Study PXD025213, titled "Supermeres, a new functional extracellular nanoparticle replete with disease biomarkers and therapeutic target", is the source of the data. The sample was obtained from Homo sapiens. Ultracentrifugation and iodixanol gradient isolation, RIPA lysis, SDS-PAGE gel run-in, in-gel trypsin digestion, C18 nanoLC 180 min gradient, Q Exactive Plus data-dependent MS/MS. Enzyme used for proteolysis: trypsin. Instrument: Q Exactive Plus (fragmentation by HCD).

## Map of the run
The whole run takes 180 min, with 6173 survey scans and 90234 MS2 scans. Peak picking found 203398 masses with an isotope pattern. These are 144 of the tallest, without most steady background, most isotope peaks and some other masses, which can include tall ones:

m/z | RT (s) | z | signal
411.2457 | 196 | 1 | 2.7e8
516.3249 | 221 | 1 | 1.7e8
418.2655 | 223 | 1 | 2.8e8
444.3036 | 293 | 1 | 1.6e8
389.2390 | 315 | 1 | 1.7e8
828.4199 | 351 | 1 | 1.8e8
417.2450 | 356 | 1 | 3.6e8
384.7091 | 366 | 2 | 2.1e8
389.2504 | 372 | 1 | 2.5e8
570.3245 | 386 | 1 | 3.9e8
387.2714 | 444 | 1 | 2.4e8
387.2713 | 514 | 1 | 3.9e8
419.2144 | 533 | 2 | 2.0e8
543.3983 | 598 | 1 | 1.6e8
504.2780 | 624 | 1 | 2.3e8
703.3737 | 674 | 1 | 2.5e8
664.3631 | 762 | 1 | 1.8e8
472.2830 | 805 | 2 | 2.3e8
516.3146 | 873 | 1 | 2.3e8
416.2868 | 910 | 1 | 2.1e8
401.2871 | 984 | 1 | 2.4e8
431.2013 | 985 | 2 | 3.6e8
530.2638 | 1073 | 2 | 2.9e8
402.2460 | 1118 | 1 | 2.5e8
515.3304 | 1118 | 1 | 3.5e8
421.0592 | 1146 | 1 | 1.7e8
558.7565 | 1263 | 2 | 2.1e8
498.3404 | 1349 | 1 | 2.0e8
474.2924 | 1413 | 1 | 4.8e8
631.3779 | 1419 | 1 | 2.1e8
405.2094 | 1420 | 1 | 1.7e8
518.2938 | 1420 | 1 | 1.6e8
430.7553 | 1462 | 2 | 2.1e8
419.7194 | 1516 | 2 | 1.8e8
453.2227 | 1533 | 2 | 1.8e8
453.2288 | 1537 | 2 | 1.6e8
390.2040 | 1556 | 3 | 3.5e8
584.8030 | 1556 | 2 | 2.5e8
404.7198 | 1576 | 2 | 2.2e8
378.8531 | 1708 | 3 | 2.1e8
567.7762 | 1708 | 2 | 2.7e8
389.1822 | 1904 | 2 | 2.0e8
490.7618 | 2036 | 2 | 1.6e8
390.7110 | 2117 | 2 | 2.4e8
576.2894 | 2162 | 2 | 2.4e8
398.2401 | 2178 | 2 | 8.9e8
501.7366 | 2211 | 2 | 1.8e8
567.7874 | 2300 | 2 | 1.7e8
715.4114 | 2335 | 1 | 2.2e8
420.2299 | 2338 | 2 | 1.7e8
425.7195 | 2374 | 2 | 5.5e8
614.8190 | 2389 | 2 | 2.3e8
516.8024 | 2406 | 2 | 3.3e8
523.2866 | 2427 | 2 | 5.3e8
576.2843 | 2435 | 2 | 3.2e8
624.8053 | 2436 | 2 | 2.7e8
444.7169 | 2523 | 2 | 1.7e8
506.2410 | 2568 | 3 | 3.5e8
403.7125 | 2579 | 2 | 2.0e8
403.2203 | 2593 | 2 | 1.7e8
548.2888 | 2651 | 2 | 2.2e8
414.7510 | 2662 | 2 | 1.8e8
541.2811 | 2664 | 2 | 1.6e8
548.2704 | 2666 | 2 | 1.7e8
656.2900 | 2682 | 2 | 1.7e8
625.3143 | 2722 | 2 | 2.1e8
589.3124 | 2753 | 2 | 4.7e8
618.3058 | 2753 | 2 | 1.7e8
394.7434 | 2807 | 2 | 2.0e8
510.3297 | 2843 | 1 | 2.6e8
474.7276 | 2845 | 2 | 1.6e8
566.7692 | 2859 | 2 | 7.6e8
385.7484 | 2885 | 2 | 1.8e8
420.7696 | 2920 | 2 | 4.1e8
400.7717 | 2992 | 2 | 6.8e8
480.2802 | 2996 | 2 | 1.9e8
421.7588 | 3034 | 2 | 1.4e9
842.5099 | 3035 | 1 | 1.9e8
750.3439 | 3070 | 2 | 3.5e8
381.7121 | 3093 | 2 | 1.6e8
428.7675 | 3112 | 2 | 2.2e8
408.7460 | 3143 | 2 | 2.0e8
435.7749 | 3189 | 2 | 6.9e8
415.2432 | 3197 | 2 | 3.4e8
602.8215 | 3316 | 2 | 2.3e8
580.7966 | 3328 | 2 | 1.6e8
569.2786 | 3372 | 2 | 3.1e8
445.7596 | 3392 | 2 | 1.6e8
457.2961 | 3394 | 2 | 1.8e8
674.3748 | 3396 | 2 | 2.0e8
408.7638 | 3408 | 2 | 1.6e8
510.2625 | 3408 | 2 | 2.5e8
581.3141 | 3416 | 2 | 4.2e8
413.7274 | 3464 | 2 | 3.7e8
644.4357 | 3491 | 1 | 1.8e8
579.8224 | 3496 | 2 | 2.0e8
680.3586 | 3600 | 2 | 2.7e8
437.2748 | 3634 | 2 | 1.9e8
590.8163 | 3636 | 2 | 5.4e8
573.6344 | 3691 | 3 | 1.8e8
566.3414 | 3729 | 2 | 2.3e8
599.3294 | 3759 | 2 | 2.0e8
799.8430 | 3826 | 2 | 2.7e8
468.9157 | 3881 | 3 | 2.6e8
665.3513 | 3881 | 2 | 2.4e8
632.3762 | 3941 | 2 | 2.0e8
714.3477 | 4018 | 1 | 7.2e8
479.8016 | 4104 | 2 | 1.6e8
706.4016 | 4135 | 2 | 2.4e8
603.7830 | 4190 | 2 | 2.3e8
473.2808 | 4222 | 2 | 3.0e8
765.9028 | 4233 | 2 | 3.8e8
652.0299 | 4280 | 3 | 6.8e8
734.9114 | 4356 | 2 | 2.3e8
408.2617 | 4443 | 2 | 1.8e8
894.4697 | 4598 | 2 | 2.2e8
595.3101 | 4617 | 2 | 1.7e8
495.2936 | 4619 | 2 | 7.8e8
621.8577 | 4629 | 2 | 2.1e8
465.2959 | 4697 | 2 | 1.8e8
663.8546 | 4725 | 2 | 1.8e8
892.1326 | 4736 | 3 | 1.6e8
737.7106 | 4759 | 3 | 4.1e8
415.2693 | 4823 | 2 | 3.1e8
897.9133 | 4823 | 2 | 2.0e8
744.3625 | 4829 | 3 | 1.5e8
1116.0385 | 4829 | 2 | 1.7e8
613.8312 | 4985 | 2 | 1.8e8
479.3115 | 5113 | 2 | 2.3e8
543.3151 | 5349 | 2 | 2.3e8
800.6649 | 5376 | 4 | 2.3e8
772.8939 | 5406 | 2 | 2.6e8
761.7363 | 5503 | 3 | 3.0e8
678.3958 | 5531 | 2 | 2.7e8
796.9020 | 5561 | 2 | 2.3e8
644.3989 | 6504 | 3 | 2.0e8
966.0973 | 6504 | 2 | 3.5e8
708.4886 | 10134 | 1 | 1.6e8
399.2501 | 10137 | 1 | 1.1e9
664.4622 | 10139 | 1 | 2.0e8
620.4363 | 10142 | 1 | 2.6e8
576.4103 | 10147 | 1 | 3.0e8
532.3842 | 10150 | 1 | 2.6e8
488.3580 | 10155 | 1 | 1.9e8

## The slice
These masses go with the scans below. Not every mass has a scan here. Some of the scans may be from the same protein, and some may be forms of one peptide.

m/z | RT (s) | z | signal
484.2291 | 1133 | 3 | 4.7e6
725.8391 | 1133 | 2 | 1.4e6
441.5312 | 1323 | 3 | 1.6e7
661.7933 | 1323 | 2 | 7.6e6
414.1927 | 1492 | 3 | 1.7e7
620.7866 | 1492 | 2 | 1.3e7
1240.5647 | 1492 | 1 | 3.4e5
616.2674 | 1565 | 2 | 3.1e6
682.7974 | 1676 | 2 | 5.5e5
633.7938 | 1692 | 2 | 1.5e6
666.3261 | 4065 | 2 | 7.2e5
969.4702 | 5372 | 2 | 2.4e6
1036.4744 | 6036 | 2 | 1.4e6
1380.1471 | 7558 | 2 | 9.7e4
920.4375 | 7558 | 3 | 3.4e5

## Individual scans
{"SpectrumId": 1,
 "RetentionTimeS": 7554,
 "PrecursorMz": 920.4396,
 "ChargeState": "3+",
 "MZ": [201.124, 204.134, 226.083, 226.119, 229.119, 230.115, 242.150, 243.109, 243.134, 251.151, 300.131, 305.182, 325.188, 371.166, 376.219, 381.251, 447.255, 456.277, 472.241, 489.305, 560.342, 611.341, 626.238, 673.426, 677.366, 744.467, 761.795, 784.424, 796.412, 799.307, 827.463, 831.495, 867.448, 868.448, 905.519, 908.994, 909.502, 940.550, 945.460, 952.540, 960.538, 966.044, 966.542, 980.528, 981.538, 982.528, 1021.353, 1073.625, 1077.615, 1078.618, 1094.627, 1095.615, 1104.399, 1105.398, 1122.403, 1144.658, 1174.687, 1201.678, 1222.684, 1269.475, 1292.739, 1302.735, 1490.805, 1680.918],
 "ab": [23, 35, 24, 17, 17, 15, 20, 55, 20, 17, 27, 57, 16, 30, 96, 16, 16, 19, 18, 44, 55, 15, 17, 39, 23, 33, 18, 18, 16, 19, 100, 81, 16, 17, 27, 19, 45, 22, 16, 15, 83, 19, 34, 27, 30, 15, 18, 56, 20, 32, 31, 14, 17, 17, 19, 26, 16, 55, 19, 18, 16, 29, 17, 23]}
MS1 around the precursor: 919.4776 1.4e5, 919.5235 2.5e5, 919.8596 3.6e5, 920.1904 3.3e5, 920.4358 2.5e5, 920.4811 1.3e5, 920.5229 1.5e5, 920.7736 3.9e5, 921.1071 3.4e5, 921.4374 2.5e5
Rank 1: NQGAC(cam)GSC(cam)WTFSTTGALESAIAIATGK - 99%
From: Pro-cathepsin H (CTSH, P09668)
Ions assigned: y4 at 376.22, y10 at 960.54, y9 at 831.50, y3 at 305.18, y11 at 1073.63, b2 at 243.11, y13 at 1201.68, y6 at 560.34, y5 at 489.31, y7 at 673.43, y2 at 204.13, y8 at 744.47, b4 at 371.17, y14 at 1302.74, b3 at 300.13, y12 at 1144.66, b2-NH3 at 226.08, internal LE at 243.13, internal GAL at 242.15, b10 at 1122.40, b11 at 1269.48, b9 at 1021.35, y16 at 1490.81, b10-H2O 13C at 1105.40, b10-H2O at 1104.40, internal TGA at 230.12

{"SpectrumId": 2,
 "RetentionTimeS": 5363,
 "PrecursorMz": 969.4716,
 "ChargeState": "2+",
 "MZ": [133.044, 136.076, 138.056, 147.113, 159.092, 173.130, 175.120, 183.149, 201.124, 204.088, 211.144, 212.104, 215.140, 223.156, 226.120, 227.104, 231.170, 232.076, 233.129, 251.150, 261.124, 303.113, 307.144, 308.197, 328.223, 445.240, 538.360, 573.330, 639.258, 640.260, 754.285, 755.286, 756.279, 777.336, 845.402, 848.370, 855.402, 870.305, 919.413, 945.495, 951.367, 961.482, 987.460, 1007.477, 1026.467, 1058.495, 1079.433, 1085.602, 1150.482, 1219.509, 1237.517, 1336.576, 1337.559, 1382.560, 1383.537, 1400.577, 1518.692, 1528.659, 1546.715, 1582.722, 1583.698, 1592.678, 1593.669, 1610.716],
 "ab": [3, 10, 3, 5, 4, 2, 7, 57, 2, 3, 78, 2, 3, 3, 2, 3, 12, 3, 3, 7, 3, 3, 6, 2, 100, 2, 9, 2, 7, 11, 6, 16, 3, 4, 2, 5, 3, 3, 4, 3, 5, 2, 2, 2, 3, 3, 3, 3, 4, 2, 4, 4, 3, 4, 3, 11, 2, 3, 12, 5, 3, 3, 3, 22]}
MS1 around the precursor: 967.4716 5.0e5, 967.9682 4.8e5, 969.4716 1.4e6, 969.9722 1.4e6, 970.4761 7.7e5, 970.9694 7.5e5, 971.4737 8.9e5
Rank 1: GKNM(ox)C(cam)GLAAC(cam)ASYPIPLV - 99%
From: Pro-cathepsin H (CTSH, P09668)
Ions assigned: y3 at 328.22, b15 at 1610.72, y2 at 231.17, b15-CH4SO at 1546.72, b13 at 1400.58, imm(Y) at 136.08, y5 at 538.36, b8 at 848.37, a15 at 1582.72, b13-CH4SO at 1336.58, b9 at 919.41, b12 at 1237.52, b7 at 777.34, b13-H2O at 1382.56, b11 at 1150.48, internal AAC(cam) at 303.11, imm(C(cam)) at 133.04, b12-H2O at 1219.51, internal PIP at 308.20

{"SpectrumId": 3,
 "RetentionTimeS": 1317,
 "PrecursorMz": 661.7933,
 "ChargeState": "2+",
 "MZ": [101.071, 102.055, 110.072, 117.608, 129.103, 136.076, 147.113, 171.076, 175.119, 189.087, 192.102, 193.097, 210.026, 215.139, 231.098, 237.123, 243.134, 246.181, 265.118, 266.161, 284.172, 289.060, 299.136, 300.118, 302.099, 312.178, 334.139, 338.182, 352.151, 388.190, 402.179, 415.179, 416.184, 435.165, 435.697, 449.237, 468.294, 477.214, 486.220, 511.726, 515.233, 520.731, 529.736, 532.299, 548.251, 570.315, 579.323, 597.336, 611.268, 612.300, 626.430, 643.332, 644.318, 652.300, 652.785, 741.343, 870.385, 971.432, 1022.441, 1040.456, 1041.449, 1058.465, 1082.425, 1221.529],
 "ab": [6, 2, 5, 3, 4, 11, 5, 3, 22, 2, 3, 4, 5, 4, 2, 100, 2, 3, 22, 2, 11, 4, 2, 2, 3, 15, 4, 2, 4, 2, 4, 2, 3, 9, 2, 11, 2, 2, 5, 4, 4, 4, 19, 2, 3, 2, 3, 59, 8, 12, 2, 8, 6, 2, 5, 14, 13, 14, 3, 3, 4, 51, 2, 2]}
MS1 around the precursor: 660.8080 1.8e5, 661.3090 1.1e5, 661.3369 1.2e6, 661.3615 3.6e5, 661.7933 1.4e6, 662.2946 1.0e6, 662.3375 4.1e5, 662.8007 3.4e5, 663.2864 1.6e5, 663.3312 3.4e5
Rank 1: TYSTEEYHHR - 99%
From: Pro-cathepsin H (CTSH, P09668)
Ions assigned: a2 at 237.12, y8 at 1058.47, b2 at 265.12, y1 at 175.12, y8^2 at 529.74, y2 at 312.18, y7 at 971.43, y5 at 741.34, y6 at 870.39, y4 at 612.30, imm(Y) at 136.08, y3 at 449.24, y9^2 at 611.27, y7^2 at 486.22, imm(H) at 110.07, precursor-H2O^2 at 652.79, y8-H2O^2 at 520.73, b3 at 352.15, b3-H2O at 334.14, y8-H2O at 1040.46, internal ST-H2O at 171.08, imm(E) at 102.06, y6^2 at 435.70, internal ST at 189.09, y7-H2O^2 at 477.21, y9 at 1221.53, internal TE at 231.10

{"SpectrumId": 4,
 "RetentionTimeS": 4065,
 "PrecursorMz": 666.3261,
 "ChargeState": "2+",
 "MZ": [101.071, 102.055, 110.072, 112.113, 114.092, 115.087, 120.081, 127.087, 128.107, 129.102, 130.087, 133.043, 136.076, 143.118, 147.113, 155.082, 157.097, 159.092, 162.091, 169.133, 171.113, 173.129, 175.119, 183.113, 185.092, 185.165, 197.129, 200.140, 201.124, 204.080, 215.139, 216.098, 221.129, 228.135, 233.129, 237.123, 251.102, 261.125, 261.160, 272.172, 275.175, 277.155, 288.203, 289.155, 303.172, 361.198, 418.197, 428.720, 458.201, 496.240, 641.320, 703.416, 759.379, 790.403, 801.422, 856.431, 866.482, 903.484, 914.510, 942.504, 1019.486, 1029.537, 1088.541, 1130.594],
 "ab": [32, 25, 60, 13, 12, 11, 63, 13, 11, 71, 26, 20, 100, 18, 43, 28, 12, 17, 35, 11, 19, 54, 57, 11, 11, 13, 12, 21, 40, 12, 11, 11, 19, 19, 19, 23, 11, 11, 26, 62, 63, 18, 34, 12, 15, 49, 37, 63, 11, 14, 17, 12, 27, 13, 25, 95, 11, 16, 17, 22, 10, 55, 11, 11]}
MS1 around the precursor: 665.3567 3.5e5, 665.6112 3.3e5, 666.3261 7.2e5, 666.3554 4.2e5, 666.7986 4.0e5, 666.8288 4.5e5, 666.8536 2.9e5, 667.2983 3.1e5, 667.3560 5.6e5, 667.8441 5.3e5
Rank 1: GTGPYPPSVDWR - 99%
From: Pro-cathepsin H (CTSH, P09668)
Ions assigned: imm(Y) at 136.08, y7^2 at 428.72, y1 at 175.12, y2 at 361.20, y6 at 759.38, imm(W) at 159.09, internal PPSVD at 496.24, b5-H2O at 458.20, b3 at 216.10, y8 at 1019.49

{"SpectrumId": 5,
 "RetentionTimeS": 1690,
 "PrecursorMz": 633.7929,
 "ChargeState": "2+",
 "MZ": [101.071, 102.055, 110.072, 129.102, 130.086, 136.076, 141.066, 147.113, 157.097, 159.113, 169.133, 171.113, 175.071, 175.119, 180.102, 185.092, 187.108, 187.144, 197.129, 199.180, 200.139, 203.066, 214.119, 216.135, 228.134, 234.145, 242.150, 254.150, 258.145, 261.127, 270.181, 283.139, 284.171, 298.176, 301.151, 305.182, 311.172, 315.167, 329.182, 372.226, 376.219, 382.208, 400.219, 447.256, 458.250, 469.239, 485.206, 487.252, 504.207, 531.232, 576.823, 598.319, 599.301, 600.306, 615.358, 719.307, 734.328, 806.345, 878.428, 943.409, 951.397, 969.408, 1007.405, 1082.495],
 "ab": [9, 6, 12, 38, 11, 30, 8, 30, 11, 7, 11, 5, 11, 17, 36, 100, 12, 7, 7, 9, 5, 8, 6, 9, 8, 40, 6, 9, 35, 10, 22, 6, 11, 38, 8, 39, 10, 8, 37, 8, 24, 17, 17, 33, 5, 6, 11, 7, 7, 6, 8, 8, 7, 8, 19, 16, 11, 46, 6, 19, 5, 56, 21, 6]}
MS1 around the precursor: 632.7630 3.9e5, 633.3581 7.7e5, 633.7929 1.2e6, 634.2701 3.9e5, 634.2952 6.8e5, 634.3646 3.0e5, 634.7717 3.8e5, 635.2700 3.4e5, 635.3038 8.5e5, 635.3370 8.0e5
Rank 1: (+26)-TGIYSSTSC(cam)HK - 75%; or something unlisted - 25%
From: Pro-cathepsin H (CTSH, P09668), if the peptide is right
Ions assigned: b2 at 185.09, y8 at 969.41, y7 at 806.35, y1-H2O at 129.10, b3 at 298.18, imm(Y) at 136.08, y1 at 147.11, a3 at 270.18, y6 at 719.31, imm(H) at 110.07, a2 at 157.10, y2 at 284.17, y1-NH3 at 130.09, y8^2 at 485.21, y9 at 1082.50, y4 at 531.23, y8-H2O at 951.40

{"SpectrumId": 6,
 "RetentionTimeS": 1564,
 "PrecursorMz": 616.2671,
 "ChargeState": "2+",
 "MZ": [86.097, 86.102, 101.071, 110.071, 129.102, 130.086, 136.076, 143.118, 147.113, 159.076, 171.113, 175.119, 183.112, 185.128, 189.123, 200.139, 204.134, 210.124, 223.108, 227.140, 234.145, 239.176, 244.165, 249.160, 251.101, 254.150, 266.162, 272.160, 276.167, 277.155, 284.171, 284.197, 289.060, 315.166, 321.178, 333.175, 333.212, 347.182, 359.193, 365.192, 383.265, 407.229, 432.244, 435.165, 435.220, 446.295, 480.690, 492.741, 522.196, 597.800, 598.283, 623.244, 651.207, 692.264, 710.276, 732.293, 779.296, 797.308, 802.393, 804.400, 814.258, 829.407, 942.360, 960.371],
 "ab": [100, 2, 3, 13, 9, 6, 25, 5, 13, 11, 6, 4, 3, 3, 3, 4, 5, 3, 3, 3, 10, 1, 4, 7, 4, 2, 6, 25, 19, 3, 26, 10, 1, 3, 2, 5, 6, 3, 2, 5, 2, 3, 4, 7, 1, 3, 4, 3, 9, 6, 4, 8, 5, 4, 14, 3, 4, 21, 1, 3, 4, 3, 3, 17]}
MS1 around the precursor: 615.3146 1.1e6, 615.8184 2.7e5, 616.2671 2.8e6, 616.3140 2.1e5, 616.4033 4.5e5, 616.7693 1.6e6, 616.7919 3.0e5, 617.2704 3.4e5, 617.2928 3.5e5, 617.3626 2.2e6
Rank 1: TGIYSSTSC(triox)HK - 90%
From: Pro-cathepsin H (CTSH, P09668)
Ions assigned: imm(L/I) at 86.10, y2 at 284.17, imm(Y) at 136.08, b3 at 272.16, y7 at 797.31, y8 at 960.37, y6 at 710.28, imm(H) at 110.07, y1 at 147.11, b2 at 159.08, y4 at 522.20, y1-H2O at 129.10, y5 at 623.24, y3 at 435.17, internal IY-CO at 249.16, internal GI at 171.11, y1-NH3 at 130.09, y2-H2O at 266.16, internal GI-CO at 143.12, internal YS at 251.10, a3 at 244.17, y8^2 at 480.69, y7-H2O at 779.30, y6-H2O at 692.26, y8-H2O at 942.36, internal IY at 277.16, a4 at 407.23, internal YS-CO at 223.11, b3-H2O at 254.15, b4 at 435.22, internal C(triox)H at 289.06

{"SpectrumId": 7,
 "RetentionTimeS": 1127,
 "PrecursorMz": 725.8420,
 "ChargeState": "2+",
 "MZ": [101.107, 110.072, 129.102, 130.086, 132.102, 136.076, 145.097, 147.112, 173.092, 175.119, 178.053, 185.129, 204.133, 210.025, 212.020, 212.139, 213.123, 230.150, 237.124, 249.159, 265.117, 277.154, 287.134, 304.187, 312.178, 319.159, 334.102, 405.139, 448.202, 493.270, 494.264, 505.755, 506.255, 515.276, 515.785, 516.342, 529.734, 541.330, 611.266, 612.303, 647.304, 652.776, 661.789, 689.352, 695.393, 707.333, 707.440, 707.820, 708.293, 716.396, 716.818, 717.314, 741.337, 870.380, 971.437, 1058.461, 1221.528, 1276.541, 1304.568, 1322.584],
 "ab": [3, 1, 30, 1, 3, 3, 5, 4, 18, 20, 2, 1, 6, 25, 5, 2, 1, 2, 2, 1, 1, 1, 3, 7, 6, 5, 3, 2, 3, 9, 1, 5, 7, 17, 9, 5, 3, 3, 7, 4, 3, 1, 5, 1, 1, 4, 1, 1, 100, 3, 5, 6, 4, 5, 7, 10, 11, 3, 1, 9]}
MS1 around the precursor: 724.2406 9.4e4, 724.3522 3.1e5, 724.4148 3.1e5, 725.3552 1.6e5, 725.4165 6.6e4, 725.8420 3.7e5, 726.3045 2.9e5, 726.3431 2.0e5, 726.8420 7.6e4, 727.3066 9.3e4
Relative to scan 3, this peptide measures about 128.10 Da heavier. Shared peaks include that scan's y4, y5, y6, y7, y8, y8^2, y9 and y9^2.
Rank 1: KTYSTEEYHHR - 99%
From: Pro-cathepsin H (CTSH, P09668)
Ions assigned: y1 at 175.12, y9 at 1221.53, y8 at 1058.46, y10 at 1322.58, y9^2 at 611.27, y7 at 971.44, y2 at 312.18, precursor-NH3^2 at 717.31, y10^2 at 661.79, y6 at 870.38, y4 at 612.30, y5 at 741.34, imm(Y) at 136.08, a1 at 101.11, b10 at 1276.54, y8^2 at 529.73, b2-H2O at 212.14, b2 at 230.15, imm(H) at 110.07, y10-H2O^2 at 652.78, b2-NH3 at 213.12, y10-H2O at 1304.57

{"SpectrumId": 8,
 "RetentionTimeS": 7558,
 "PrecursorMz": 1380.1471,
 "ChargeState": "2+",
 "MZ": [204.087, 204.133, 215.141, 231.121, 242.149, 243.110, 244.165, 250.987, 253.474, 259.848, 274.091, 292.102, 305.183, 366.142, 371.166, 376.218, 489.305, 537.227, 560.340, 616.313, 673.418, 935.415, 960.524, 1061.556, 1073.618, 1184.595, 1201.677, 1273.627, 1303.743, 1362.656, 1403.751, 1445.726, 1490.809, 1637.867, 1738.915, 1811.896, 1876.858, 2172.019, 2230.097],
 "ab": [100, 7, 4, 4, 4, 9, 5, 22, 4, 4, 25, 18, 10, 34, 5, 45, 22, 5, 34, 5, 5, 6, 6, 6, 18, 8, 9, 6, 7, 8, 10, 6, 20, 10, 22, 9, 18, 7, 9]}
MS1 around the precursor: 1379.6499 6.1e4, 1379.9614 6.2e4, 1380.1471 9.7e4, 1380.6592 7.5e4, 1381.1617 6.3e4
Same neutral mass as scan 1, in a different charge state and at about the same time. The peaks in common include scan 1's y4, y5, y6, y7, y10, y11, y13 and y16.
Rank 1: NQGAC(cam)GSC(cam)WTFSTTGALESAIAIATGK - 99%
From: Pro-cathepsin H (CTSH, P09668)
Ions assigned: y4 at 376.22, y6 at 560.34, y18 at 1738.92, y5 at 489.31, y16 at 1490.81, y11 at 1073.62, y17 at 1637.87, y3 at 305.18, y15 at 1403.75, y13 at 1201.68, b2 at 243.11, y2 at 204.13, y10 at 960.52, y7 at 673.42, b4 at 371.17, internal GAL at 242.15

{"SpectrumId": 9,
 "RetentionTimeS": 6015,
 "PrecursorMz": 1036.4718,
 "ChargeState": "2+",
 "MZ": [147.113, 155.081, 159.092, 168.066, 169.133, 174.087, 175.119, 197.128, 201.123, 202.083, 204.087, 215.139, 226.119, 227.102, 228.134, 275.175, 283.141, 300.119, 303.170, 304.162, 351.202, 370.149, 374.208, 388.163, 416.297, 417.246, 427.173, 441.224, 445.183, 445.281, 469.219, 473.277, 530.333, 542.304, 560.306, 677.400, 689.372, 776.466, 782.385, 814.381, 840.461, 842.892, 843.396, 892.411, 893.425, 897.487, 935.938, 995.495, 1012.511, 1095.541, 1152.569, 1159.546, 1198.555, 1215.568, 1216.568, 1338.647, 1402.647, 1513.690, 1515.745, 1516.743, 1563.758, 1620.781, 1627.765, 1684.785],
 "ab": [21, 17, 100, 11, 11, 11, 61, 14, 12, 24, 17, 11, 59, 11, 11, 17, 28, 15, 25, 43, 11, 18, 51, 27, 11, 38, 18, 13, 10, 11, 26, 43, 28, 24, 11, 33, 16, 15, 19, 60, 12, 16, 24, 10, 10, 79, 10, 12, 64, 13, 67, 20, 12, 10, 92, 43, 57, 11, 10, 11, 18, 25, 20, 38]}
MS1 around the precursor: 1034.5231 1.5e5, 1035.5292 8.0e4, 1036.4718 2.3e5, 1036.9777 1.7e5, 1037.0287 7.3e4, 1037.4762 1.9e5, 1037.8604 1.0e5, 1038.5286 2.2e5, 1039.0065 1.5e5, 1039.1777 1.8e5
Rank 1: NSWGPQWGM(ox)N(deam)GYFLIER - 99%
From: Pro-cathepsin H (CTSH, P09668)
Ions assigned: imm(W) at 159.09, y10 at 1216.57, y7 at 897.49, y10-CH4SO at 1152.57, y8 at 1012.51, y1 at 175.12, y13^2 at 814.38, internal PQ at 226.12, y11 at 1402.65, y2 at 304.16, y11-CH4SO at 1338.65, y3 at 417.25, y14 at 1684.79, y5 at 677.40, y4 at 530.33, internal GPQ at 283.14, b3 at 388.16, internal WGPQ at 469.22, y14-CH4SO at 1620.78, b2 at 202.08, y14^2 13C at 843.40, y9 at 1159.55, y13 at 1627.77, y13-CH4SO^2 at 782.39, b4-H2O at 427.17, b3-H2O at 370.15, y13-CH4SO at 1563.76, internal GP at 155.08, y14^2 at 842.89, y10-H2O at 1198.56, y6 at 840.46, y8-NH3 at 995.50, a2 at 174.09, y12-NH3 at 1513.69, b4 at 445.18, y15^2 at 935.94

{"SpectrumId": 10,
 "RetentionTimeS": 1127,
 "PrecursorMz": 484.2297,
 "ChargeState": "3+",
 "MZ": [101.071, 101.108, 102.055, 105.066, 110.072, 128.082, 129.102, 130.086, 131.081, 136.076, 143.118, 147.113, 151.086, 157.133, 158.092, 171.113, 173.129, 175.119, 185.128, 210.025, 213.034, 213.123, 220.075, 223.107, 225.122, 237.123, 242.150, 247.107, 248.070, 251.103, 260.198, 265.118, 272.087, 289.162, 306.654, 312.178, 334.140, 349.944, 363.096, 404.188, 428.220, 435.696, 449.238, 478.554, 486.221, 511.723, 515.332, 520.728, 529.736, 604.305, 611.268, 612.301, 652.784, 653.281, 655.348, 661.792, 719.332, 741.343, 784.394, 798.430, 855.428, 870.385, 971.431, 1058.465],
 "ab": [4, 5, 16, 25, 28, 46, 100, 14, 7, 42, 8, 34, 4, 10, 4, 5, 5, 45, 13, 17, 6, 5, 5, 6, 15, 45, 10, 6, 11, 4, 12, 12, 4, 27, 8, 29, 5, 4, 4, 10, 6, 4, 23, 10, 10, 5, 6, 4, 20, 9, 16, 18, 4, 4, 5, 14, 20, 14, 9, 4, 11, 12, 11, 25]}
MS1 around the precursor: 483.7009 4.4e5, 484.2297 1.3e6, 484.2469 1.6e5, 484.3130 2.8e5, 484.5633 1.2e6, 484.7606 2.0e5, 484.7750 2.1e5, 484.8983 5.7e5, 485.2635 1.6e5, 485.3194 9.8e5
The same neutral mass as scan 7, at another charge and at about the same time. Shared peaks include that scan's y4, y5, y6, y7, y8, y8^2, y9^2 and y10^2.
Rank 1: KTYSTEEYHHR - 99%
From: Pro-cathepsin H (CTSH, P09668)
Ions assigned: internal TY-CO at 237.12, y1 at 175.12, imm(Y) at 136.08, y2 at 312.18, imm(H) at 110.07, y8 at 1058.47, y3 at 449.24, y8^2 at 529.74, y4 at 612.30, y9^2 at 611.27, imm(E) at 102.06, y3^2 at 225.12, y10^2 at 661.79, y5 at 741.34, y6 at 870.39, internal TY at 265.12, y7 at 971.43, precursor-NH3^3 at 478.55, y7^2 at 486.22, y4^2 at 306.65, internal YS-CO at 223.11, internal TY-H2O at 247.11, a1 at 101.11, b2-NH3 at 213.12, y10-NH3^2 at 653.28, y1-NH3 at 158.09, y10-H2O^2 at 652.78, y8-H2O^2 at 520.73, internal YS at 251.10, y6^2 at 435.70

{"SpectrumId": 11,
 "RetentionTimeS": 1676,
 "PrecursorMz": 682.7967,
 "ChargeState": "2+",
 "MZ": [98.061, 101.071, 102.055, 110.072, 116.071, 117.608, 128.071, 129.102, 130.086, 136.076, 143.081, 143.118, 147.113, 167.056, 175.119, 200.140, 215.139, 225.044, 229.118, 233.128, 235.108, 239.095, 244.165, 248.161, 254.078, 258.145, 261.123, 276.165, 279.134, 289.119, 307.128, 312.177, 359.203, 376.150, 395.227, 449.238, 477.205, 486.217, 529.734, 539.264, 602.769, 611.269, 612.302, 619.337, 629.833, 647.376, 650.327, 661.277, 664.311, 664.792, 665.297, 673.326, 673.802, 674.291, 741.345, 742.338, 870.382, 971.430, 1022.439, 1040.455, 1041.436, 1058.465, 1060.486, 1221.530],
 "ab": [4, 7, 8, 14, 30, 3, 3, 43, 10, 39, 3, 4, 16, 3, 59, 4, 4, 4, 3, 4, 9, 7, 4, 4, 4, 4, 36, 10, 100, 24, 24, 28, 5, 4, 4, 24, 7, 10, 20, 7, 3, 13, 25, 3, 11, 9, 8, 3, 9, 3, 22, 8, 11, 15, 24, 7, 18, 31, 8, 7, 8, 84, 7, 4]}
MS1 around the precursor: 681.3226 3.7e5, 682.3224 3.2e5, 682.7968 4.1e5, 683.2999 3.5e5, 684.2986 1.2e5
Against scan 3, the neutral mass is about 42.01 Da heavier. Recurring here: scan 3's y5, y6, y7, y7^2, y8, y8^2, y9 and y9^2. Moved by the same mass: that scan's b2 to 307.13.
Rank 1: (ac)-TYSTEEYHHR - 75%; or something unlisted - 25%
From: Pro-cathepsin H (CTSH, P09668), if the peptide is right
Ions assigned: a2 at 279.13, y8 at 1058.47, y1 at 175.12, imm(Y) at 136.08, y7 at 971.43, a1 at 116.07, y2 at 312.18, y4 at 612.30, b2-H2O at 289.12, b2 at 307.13, y5 at 741.35, y3 at 449.24, y8^2 at 529.73, y6 at 870.38, precursor-NH3^2 at 674.29, imm(H) at 110.07, y9^2 at 611.27, precursor-H2O^2 at 673.80, y7^2 at 486.22, imm(E) at 102.06, y8-NH3 at 1041.44, b4-H2O at 477.21, y8-H2O at 1040.46, b3-H2O at 376.15, y9 at 1221.53

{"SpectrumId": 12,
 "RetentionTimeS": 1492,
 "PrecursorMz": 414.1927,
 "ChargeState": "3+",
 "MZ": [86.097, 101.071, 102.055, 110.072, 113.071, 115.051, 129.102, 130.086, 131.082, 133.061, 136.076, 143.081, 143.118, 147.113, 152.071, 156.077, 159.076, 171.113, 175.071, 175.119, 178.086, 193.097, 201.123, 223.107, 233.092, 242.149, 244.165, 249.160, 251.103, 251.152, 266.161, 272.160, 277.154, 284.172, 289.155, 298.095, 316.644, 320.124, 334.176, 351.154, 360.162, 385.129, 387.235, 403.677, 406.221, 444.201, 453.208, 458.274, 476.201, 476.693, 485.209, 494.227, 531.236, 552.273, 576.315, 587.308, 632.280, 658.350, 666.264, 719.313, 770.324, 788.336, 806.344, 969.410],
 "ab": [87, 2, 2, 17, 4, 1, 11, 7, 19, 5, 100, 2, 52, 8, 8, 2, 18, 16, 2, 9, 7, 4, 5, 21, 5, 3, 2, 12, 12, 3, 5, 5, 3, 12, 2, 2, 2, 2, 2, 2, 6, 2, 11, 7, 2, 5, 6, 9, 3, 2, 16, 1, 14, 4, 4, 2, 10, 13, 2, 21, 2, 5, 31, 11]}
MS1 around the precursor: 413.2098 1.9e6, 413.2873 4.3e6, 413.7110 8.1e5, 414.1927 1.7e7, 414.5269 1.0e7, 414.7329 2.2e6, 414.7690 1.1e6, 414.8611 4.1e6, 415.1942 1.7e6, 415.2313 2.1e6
Compared with scan 6, the neutral mass is about 9.04 Da heavier. Recurring here: that scan's b2, b3, y1 and y2. Moved by the same mass: that scan's y3 to 444.20, y4 to 531.24, y5 to 632.28, y6 to 719.31, y7 to 806.34.
Rank 1: TGIYSSTSC(cam)HK - 99%
From: Pro-cathepsin H (CTSH, P09668)
Ions assigned: imm(Y) at 136.08, imm(L/I) at 86.10, internal GI-CO at 143.12, y7 at 806.34, internal YS-CO at 223.11, y6 at 719.31, a2 at 131.08, b2 at 159.08, imm(H) at 110.07, y8^2 at 485.21, internal GI at 171.11, y4 at 531.24, internal IY-CO at 249.16, internal YS at 251.10, y2 at 284.17, y8 at 969.41, y1-H2O at 129.10, y5 at 632.28, y1 at 147.11, y1-NH3 at 130.09, y7^2 at 403.68, y6^2 at 360.16, b3 at 272.16, y2-H2O at 266.16, y3 at 444.20, internal YS-H2O at 233.09, y7-H2O at 788.34, y8-H2O^2 at 476.20, internal IY at 277.15, internal C(cam)H at 298.10, internal SC(cam)H at 385.13, y5^2 at 316.64, y6-H2O^2 at 351.15, y8-NH3^2 at 476.69, a3 at 244.17, internal SS at 175.07, internal GIY at 334.18

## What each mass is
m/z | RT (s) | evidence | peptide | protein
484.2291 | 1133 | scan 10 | KTYSTEEYHHR | CTSH
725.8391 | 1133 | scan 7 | KTYSTEEYHHR | CTSH
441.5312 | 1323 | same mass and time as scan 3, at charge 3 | TYSTEEYHHR | CTSH
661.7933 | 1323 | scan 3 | TYSTEEYHHR | CTSH
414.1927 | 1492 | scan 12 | TGIYSSTSC(cam)HK | CTSH
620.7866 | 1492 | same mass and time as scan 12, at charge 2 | TGIYSSTSC(cam)HK | CTSH
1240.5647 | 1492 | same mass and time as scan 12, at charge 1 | TGIYSSTSC(cam)HK | CTSH
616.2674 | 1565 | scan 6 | TGIYSSTSC(triox)HK | CTSH
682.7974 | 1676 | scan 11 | (ac)-TYSTEEYHHR (uncertain) | CTSH, if the peptide is right
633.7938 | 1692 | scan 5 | (+26)-TGIYSSTSC(cam)HK (uncertain) | CTSH, if the peptide is right
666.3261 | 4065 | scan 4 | GTGPYPPSVDWR | CTSH
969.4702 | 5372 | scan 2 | GKNM(ox)C(cam)GLAAC(cam)ASYPIPLV | CTSH
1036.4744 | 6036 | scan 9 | NSWGPQWGM(ox)N(deam)GYFLIER | CTSH
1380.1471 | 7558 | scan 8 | NQGAC(cam)GSC(cam)WTFSTTGALESAIAIATGK | CTSH
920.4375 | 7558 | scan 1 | NQGAC(cam)GSC(cam)WTFSTTGALESAIAIATGK | CTSH

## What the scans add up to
- Scans 1, 2, 3, 4, 6, 7, 8, 9, 10 and 12: 7 peptides of Pro-cathepsin H (CTSH, P09668). These scans cover residues 44-54, 112-123, 134-160, 264-274 and 301-335 of its 335 residues. Scans 5 and 11 may belong here too.